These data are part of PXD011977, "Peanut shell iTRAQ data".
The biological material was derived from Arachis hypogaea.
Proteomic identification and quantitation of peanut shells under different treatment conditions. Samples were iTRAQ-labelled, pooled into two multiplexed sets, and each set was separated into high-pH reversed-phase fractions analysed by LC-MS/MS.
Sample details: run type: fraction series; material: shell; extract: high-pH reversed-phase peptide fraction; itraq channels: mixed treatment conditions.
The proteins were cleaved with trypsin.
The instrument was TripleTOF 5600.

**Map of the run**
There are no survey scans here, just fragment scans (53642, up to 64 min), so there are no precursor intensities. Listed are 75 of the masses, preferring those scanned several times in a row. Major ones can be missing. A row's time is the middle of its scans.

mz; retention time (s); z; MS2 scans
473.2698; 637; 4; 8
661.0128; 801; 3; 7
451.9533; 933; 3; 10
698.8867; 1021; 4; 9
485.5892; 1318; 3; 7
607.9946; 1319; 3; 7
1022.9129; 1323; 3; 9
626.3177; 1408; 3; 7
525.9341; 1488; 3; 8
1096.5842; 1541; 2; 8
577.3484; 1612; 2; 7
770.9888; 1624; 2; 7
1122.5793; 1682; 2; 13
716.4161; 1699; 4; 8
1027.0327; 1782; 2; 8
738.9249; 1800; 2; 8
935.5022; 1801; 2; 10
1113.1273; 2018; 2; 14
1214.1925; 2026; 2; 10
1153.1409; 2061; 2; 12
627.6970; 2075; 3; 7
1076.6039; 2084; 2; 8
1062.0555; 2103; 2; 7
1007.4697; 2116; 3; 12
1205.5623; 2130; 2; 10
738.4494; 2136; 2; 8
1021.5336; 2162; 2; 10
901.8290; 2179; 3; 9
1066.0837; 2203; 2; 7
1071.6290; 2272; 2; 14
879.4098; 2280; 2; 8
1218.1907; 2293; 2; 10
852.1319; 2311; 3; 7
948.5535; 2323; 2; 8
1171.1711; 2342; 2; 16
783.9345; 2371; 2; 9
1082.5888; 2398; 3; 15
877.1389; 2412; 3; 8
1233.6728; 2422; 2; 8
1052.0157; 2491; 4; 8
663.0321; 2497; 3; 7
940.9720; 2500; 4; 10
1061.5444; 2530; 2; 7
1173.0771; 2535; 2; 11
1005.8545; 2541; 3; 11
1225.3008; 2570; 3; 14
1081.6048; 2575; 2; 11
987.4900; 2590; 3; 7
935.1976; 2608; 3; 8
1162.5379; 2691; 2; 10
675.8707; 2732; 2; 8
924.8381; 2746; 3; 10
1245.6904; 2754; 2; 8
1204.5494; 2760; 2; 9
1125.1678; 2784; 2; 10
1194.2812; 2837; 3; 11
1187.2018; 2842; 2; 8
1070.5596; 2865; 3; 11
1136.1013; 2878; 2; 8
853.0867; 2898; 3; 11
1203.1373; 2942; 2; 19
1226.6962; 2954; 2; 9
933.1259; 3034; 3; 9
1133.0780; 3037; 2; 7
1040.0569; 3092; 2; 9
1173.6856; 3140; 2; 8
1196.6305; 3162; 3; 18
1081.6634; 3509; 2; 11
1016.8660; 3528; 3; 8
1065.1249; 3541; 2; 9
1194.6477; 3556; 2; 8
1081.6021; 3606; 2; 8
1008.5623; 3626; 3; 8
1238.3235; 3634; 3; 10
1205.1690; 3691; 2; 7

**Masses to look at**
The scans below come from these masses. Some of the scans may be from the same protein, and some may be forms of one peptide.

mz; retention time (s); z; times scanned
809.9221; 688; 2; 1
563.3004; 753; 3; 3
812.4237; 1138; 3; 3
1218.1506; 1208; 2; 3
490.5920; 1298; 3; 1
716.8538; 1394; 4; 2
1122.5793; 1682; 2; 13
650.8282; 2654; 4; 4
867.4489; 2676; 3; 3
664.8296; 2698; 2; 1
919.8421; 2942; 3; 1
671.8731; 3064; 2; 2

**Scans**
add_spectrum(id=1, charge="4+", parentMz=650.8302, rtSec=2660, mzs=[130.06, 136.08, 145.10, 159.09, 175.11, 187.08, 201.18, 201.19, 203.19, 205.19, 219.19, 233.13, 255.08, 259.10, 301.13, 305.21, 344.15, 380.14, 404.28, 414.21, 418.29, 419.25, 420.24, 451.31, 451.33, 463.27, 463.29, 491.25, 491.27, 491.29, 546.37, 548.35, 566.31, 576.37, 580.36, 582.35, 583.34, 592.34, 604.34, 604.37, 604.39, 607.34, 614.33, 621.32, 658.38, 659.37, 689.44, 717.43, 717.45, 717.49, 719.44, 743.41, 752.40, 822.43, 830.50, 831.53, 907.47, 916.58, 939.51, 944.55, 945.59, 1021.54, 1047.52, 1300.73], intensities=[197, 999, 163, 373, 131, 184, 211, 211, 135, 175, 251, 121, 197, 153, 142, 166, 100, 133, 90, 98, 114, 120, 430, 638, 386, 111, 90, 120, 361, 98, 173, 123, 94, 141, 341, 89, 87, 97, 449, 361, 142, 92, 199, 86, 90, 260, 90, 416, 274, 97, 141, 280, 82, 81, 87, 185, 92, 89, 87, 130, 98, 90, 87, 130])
Call: [iTRAQ8plex]-DALIINWNATYDYYEK[iTRAQ8plex]
Match probability: 0.90
Competing matches: nothing close
Peak annotations: Y immonium at 136.08, W immonium at 159.09, cleaved tag at 305.21, int. TYD at 380.14, b1 at 420.24, y1 at 451.31, b2 at 491.27, a3 at 576.37, y2 at 580.36, b3 at 604.37, b4 at 717.45

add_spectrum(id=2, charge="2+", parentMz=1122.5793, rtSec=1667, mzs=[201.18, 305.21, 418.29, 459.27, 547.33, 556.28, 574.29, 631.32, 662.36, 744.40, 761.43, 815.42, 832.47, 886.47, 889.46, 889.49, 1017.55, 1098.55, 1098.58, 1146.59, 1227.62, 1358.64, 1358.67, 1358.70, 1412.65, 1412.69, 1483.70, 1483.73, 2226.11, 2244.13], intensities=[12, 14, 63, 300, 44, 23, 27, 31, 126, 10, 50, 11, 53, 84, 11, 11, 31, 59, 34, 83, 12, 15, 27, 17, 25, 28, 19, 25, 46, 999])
Call: [iTRAQ8plex]-LEDVAGQEPDAALGN[Deamidated]GGLGR
Match probability: 0.90
Competing matches: nothing close
Peak annotations: cleaved tag at 305.21, b1 at 418.29, y5 at 459.27, b2 at 547.33, y6 at 574.29, y7 at 631.32, b3 at 662.36, y8 at 744.40, b4 at 761.43, b5 at 832.47, y10 at 886.47, b6 at 889.49, b7 at 1017.55, y12 at 1098.55, b8 at 1146.59, b10 at 1358.67, y15 at 1412.69, y16 at 1483.70, b12-NH3 at 1483.73, p at 2244.13

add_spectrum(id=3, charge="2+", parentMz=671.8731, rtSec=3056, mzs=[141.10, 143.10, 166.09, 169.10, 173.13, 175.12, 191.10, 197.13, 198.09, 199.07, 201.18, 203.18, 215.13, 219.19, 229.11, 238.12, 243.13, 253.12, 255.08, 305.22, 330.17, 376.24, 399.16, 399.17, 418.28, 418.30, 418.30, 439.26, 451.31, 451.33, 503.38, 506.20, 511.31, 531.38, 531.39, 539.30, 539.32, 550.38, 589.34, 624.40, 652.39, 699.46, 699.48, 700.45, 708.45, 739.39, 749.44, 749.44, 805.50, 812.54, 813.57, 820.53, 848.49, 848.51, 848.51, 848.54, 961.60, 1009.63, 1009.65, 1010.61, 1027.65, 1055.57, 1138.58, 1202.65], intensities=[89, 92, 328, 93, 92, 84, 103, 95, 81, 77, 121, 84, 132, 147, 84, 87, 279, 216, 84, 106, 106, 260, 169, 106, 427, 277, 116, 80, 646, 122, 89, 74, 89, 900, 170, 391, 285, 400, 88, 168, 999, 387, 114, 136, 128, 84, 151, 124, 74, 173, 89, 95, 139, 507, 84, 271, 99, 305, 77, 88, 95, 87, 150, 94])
Call: [iTRAQ8plex]-AYLPVIESF
Match probability: 0.99
Competing matches: nothing close
Peak annotations: y1 at 166.09, y2 at 253.12, b1 at 376.24, int. PVIE at 439.26, b2 at 539.32, a3 at 624.40, b3 at 652.39, b4 at 749.44, b5 at 848.51, b6 at 961.60

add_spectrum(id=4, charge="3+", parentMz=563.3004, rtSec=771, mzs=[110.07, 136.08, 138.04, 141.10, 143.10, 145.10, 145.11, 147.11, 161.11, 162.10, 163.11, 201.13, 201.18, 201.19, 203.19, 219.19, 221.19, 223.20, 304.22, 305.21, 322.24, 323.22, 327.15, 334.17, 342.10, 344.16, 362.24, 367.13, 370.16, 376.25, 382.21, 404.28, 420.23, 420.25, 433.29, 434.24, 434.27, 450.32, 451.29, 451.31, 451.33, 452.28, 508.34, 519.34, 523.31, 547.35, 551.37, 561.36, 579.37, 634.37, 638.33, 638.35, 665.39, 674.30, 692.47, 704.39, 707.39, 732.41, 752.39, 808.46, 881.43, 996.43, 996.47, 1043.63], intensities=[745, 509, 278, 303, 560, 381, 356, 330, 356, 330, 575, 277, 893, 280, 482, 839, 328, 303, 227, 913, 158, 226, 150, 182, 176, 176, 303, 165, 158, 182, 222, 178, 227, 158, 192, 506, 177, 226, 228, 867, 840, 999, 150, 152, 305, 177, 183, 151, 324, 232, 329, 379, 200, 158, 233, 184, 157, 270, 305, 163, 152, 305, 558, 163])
Call: [iTRAQ8plex]-FADNEDLQK[iTRAQ8plex]
Match probability: 0.99
Competing matches: nothing close
Peak annotations: cleaved tag at 305.21, y1 at 451.31, b1 at 452.28, b2 at 523.31, y2 at 579.37, b3 at 638.35, y3 at 692.47, b4 at 752.39, b5 at 881.43, b6 at 996.47

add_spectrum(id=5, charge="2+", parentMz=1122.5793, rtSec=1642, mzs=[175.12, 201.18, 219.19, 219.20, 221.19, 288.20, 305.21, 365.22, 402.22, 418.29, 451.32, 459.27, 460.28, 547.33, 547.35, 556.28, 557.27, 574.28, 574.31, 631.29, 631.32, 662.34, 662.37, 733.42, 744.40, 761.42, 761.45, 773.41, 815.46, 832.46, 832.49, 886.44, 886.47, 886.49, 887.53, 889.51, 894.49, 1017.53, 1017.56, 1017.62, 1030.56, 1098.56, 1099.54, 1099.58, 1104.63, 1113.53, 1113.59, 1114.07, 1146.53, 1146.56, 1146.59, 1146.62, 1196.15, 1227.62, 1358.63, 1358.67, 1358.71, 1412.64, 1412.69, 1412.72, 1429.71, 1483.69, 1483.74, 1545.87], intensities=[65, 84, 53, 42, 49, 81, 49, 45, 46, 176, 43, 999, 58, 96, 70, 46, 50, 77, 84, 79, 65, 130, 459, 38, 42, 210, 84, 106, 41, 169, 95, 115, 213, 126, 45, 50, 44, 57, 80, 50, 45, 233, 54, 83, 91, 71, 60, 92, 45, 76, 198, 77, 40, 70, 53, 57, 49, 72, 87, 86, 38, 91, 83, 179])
The same precursor as scan 2 and at about the same time. Recurring here: that scan's y5, y6, y7, y8, y10, y12, y15 and y16.
Call: [iTRAQ8plex]-LEDVAGQEPDAALGN[Deamidated]GGLGR
Match probability: 0.90
Competing matches: nothing close
Peak annotations: y1 at 175.12, b1 at 418.29, y5 at 459.27, b2 at 547.33, y6-NH3 at 557.27, y6 at 574.31, y7 at 631.32, b3 at 662.37, y8 at 744.40, b5 at 832.46, y10 at 886.47, b6 at 889.51, b7 at 1017.56, y12 at 1098.56, p-H2O²⁺ at 1113.59, p-NH3²⁺ at 1114.07, b8 at 1146.59, b10 at 1358.67, y15 at 1412.69, b11 at 1429.71, y16 at 1483.69, b12-NH3 at 1483.74

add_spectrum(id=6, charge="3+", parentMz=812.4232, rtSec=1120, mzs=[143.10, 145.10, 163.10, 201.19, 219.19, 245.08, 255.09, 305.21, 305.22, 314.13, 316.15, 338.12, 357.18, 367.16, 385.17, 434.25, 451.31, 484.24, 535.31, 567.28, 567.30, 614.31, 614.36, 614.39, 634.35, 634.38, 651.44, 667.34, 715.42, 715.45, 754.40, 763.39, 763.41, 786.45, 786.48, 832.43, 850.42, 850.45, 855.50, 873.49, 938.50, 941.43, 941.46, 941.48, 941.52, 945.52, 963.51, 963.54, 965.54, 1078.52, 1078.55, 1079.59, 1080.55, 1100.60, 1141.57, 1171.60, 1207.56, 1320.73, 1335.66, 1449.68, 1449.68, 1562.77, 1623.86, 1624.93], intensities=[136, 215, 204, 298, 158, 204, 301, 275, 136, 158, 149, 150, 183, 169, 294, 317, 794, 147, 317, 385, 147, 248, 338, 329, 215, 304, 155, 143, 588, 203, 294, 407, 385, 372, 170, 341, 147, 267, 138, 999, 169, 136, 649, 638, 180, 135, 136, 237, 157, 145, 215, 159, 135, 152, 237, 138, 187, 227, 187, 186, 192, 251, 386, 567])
Call: [iTRAQ8plex]-ETVESIDEQNLSATYK[iTRAQ8plex]
Match probability: 0.99
Competing matches: nothing close
Peak annotations: b1 at 434.25, y1 at 451.31, b2 at 535.31, y2 at 614.39, b3 at 634.38, y3 at 715.42, b4 at 763.41, y4 at 786.45, b5-H2O at 832.43, b5 at 850.45, y5-H2O at 855.50, y5 at 873.49, b6-H2O at 945.52, b6 at 963.54, b7 at 1078.55, y7 at 1100.60, b9 at 1335.66, b10 at 1449.68, b11 at 1562.77

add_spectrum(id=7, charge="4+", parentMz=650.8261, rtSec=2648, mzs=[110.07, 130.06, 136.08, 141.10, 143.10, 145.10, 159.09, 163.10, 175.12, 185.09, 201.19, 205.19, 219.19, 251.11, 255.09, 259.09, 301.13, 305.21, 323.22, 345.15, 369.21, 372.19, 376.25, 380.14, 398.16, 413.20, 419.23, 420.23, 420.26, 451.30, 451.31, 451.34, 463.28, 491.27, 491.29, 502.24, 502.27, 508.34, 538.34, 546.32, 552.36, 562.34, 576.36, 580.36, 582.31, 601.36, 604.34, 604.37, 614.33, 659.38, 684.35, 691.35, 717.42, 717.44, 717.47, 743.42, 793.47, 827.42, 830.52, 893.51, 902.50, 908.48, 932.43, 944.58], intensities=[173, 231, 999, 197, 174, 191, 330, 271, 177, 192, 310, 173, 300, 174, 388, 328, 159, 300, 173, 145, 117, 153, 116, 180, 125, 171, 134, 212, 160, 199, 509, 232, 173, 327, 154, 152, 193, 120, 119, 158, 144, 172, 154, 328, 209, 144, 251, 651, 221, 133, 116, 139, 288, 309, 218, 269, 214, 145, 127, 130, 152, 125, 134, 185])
Same precursor as scan 1 and at about the same time. The peaks in common include scan 1's b2, b3, b4, y1 and y2.
Call: [iTRAQ8plex]-DALIINWNATYDYYEK[iTRAQ8plex]
Match probability: 0.90
Competing matches: nothing close
Peak annotations: Y immonium at 136.08, W immonium at 159.09, int. TYD at 380.14, y1 at 451.31, a2 at 463.28, b2 at 491.27, y2-H2O at 562.34, a3 at 576.36, y2 at 580.36, b3 at 604.37, b4 at 717.44, y3 at 743.42, b5 at 830.52, b6 at 944.58

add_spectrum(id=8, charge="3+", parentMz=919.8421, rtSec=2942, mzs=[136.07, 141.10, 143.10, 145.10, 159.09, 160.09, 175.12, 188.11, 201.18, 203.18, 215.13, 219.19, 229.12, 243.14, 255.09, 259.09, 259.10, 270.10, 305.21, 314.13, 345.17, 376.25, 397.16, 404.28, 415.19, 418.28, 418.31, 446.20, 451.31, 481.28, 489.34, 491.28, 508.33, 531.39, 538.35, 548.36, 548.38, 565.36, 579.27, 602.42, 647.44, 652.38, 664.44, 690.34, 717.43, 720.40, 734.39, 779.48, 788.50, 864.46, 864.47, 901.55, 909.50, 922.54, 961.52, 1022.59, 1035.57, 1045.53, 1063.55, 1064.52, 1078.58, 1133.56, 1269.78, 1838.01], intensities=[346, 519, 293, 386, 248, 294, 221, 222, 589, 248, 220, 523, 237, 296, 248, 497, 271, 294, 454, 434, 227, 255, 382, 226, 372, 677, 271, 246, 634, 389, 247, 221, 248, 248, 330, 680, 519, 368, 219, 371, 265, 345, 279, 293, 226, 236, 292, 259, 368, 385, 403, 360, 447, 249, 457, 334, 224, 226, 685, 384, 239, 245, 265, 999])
Call: [iTRAQ8plex]-ALLN[Deamidated]AIGNLELTGSYAEALSK[iTRAQ8plex]
Match probability: 0.55
Competing matches: another sequence or form - 0.45
Peak annotations: Y immonium at 136.07, b1 at 376.25, y1 at 451.31, b2 at 489.34, y2 at 538.35, b3 at 602.42, b4 at 717.43, b5 at 788.50, b6 at 901.55, y6 at 922.54, y18²⁺ at 1078.58

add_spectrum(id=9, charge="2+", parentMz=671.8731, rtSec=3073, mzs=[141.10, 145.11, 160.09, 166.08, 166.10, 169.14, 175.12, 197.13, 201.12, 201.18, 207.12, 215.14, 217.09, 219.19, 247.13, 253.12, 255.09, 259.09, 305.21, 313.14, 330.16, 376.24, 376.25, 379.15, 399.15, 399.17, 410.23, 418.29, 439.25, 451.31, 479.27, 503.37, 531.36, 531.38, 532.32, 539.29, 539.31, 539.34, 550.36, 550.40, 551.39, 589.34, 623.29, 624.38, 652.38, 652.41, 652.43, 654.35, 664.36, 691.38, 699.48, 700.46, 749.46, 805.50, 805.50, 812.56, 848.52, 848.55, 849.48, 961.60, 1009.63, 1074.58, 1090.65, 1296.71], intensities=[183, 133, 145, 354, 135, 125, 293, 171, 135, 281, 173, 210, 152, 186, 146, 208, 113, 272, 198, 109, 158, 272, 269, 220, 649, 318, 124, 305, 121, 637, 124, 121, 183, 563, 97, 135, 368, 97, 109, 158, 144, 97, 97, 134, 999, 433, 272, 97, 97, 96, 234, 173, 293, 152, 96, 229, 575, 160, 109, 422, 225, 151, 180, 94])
Same precursor as scan 3 and at about the same time. The peaks in common include that scan's b1, b2, b4, b5, b6, y1 and y2.
Call: [iTRAQ8plex]-AYLPVIESF
Match probability: 0.99
Competing matches: nothing close
Peak annotations: y1 at 166.08, y2 at 253.12, int. IES at 330.16, b1 at 376.25, int. PVIE at 439.25, b2 at 539.31, b3 at 652.41, y6 at 691.38, b4 at 749.46, b5 at 848.52, b6 at 961.60, b7 at 1090.65

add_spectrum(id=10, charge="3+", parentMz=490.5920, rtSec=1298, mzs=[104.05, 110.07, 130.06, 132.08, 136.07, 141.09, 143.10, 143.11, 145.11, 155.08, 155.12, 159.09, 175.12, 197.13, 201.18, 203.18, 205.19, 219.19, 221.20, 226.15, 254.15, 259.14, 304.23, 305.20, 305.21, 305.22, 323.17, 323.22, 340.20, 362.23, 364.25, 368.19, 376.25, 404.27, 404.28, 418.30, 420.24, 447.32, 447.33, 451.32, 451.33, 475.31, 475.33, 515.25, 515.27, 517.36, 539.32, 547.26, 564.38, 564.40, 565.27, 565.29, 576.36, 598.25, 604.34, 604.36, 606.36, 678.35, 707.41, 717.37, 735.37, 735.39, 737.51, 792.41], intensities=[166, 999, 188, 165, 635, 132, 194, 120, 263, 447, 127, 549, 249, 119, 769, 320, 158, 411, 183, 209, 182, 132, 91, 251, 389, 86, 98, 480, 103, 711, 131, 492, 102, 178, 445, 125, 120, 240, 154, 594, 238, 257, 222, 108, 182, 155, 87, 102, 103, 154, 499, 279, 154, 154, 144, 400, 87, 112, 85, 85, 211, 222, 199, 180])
Call: [iTRAQ8plex]-GLEMGIGTMTR
Match probability: 0.99
Competing matches: nothing close
Peak annotations: M immonium at 104.05, y1 at 175.12, y2-NH3 at 259.14, cleaved tag at 305.21, b1 at 362.23, y7²⁺ at 368.19, a2 at 447.32, b2 at 475.31, y5-H2O at 547.26, y5 at 565.27, a3 at 576.36, b3 at 604.36, y6 at 678.35, y7-H2O at 717.37, y7 at 735.37, b4 at 735.39, b5 at 792.41

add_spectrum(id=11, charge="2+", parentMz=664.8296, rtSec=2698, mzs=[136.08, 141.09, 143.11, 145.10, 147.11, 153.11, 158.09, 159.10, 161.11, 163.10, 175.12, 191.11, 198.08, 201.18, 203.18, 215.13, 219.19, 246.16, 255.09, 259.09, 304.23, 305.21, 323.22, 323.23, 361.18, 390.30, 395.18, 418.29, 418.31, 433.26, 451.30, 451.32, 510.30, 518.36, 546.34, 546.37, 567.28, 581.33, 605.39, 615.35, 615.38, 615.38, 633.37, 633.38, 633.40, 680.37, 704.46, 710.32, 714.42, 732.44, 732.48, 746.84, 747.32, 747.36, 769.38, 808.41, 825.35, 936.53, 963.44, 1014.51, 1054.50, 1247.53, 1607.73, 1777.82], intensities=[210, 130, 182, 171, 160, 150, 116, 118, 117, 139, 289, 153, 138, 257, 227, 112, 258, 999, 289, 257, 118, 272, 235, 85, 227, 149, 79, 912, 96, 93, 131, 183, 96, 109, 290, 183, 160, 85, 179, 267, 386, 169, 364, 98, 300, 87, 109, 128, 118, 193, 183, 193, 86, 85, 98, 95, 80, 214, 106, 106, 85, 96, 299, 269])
Call: unassigned

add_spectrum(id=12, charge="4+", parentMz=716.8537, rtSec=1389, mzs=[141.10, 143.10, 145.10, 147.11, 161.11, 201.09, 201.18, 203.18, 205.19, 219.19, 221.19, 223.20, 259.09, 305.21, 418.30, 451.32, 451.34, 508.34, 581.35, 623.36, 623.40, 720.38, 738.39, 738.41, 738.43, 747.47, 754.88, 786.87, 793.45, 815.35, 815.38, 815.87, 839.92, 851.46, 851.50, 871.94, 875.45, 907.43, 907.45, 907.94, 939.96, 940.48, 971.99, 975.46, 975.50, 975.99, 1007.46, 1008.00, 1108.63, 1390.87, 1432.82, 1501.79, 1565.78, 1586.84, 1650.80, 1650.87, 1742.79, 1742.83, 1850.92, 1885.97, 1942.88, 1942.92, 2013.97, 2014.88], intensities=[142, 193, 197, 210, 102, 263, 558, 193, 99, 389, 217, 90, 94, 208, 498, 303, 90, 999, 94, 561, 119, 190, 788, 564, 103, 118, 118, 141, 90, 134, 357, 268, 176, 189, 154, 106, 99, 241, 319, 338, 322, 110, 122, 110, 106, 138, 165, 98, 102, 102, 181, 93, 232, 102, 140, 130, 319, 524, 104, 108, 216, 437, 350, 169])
Call: [iTRAQ8plex]-LYM[Oxidation]EARPM[Oxidation]EDGLAEAIDDGK[iTRAQ8plex]
Match probability: 0.99
Competing matches: nothing close
Peak annotations: cleaved tag at 305.21, b1 at 418.30, y1 at 451.32, y2 at 508.34, b2 at 581.35, y3 at 623.36, y4-H2O at 720.38, y4 at 738.39, b10²⁺ at 786.87, b11²⁺ at 815.38, y5 at 851.46, b13²⁺ at 907.45, b15²⁺ at 1007.46, b12 at 1742.83, b14 at 1942.92, b15 at 2013.97

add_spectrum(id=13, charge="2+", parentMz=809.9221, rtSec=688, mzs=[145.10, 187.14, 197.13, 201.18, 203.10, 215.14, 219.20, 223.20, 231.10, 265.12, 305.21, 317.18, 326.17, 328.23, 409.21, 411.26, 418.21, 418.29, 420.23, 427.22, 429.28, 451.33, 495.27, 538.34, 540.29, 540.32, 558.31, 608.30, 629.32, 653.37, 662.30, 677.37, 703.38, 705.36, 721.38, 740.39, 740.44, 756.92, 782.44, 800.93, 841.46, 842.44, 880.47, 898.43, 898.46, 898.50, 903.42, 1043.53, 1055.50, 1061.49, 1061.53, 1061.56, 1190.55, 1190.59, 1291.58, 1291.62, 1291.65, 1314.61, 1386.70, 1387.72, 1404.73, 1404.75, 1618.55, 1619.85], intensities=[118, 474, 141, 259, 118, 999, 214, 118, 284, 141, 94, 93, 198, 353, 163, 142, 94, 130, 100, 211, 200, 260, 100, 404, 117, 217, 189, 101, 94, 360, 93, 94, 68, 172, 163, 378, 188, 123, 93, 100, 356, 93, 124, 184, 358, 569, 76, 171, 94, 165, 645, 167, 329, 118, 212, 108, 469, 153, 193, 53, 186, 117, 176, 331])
Call: TIITEYGTSDSK[iTRAQ8plex]
Match probability: 0.99
Competing matches: nothing close
Peak annotations: a2 at 187.14, b2-H2O at 197.13, b2 at 215.14, b3 at 328.23, b4-H2O at 411.26, b4 at 429.28, y1 at 451.33, b5 at 558.31, y3 at 653.37, b6 at 721.38, p-H2O²⁺ at 800.93, y5 at 841.46, y6-H2O at 880.47, y7-H2O at 1043.53, y7 at 1061.53, y8 at 1190.59, y9 at 1291.62, y10-H2O at 1386.70, y10 at 1404.73

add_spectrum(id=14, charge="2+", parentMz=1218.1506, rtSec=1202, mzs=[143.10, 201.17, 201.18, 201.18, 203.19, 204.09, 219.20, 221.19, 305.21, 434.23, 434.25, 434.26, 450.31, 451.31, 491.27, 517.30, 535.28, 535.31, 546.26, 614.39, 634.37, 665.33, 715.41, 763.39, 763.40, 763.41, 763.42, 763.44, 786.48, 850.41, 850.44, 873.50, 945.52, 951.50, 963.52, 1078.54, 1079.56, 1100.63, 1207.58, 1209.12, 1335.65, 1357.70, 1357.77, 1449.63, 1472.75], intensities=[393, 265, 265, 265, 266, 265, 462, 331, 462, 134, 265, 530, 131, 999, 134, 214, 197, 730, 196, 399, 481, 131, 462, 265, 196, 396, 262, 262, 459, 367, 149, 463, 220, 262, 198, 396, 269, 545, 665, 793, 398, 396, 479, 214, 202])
Same neutral mass as scan 6, in a different charge state. Shared peaks include that scan's b3, b4, b5, b7, b9, y1, y2 and y5.
Call: [iTRAQ8plex]-ETVESIDEQNLSATYK[iTRAQ8plex]
Match probability: 0.99
Competing matches: nothing close
Peak annotations: cleaved tag at 305.21, b1 at 434.26, y1 at 451.31, b2 at 535.31, y2 at 614.39, b3 at 634.37, b4 at 763.41, y4 at 786.48, b5 at 850.44, y5 at 873.50, b6-H2O at 945.52, b6 at 963.52, b7 at 1078.54, y7 at 1100.63, b8 at 1207.58, p-H2O²⁺ at 1209.12, b9 at 1335.65, y9 at 1357.70, y10 at 1472.75

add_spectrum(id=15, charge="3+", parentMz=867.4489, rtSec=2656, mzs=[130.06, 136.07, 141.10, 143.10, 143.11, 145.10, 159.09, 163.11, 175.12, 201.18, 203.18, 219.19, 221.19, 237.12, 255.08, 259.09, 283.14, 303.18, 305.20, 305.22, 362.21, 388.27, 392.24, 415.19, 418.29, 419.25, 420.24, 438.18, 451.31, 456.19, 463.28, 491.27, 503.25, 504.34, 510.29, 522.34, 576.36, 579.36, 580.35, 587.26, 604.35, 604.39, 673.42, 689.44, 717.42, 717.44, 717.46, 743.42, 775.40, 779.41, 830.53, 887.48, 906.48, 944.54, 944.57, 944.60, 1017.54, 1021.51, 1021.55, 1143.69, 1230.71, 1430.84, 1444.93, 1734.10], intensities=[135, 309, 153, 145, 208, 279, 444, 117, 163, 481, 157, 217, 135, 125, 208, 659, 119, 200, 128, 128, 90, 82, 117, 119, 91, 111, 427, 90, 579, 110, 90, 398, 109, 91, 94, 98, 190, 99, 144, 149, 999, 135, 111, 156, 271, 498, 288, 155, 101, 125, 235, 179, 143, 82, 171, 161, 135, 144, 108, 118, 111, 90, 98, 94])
The same neutral mass as scan 1, at another charge and at about the same time. Shared peaks include that scan's b1, b2, b3, b4, y1 and y2.
Call: [iTRAQ8plex]-DALIINWNATYDYYEK[iTRAQ8plex]
Match probability: 0.99
Competing matches: nothing close
Peak annotations: Y immonium at 136.07, W immonium at 159.09, a1 at 392.24, b1 at 420.24, y1 at 451.31, a2 at 463.28, b2 at 491.27, a3 at 576.36, y2 at 580.35, b3 at 604.35, b4 at 717.44, y3 at 743.42, b5 at 830.53, y4 at 906.48, b6 at 944.57, y5 at 1021.51

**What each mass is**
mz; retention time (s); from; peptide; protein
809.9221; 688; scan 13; TIITEYGTSDSK[iTRAQ8plex]; Alpha-1,4 glucan phosphorylase (A0A445B2U3)
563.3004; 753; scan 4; [iTRAQ8plex]-FADNEDLQK[iTRAQ8plex]; Alpha-1,4 glucan phosphorylase (A0A445B2U3)
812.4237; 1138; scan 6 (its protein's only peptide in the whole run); [iTRAQ8plex]-ETVESIDEQNLSATYK[iTRAQ8plex]; Bet v I/Major latex protein domain-containing protein (A0A444XZU4) (rests on one peptide)
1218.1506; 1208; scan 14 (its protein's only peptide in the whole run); [iTRAQ8plex]-ETVESIDEQNLSATYK[iTRAQ8plex]; Bet v I/Major latex protein domain-containing protein (A0A444XZU4) (rests on one peptide)
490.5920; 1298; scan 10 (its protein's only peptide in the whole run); [iTRAQ8plex]-GLEMGIGTMTR; peptidylprolyl isomerase (A0A445ARD4) (rests on one peptide)
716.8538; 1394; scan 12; [iTRAQ8plex]-LYM[Oxidation]EARPM[Oxidation]EDGLAEAIDDGK[iTRAQ8plex]; Tr-type G domain-containing protein (A0A444Y212)
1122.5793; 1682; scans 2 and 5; [iTRAQ8plex]-LEDVAGQEPDAALGN[Deamidated]GGLGR; Alpha-1,4 glucan phosphorylase (A0A445B2U3)
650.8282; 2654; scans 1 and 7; [iTRAQ8plex]-DALIINWNATYDYYEK[iTRAQ8plex]; Alpha-1,4 glucan phosphorylase (A0A445B2U3)
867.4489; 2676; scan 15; [iTRAQ8plex]-DALIINWNATYDYYEK[iTRAQ8plex]; Alpha-1,4 glucan phosphorylase (A0A445B2U3)
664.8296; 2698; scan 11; not assigned; -
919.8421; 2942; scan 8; [iTRAQ8plex]-ALLN[Deamidated]AIGNLELTGSYAEALSK[iTRAQ8plex] (uncertain); Alpha-1,4 glucan phosphorylase (A0A445B2U3), if the peptide is right
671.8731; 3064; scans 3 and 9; [iTRAQ8plex]-AYLPVIESF; Tr-type G domain-containing protein (A0A444Y212)

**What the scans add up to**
- Scans 1, 2, 4, 5, 7, 13 and 15: 4 peptides of Alpha-1,4 glucan phosphorylase (Ahy_A10g047551, A0A445B2U3). These scans cover residues 140-155, 198-217, 489-500 and 667-675 of its 981 residues. Scan 8 may belong here too.
- Scans 3, 9 and 12: 2 peptides of Tr-type G domain-containing protein (Ahy_B08g091358, A0A444Y212). These scans cover residues 716-735 and 900-908 of its 972 residues.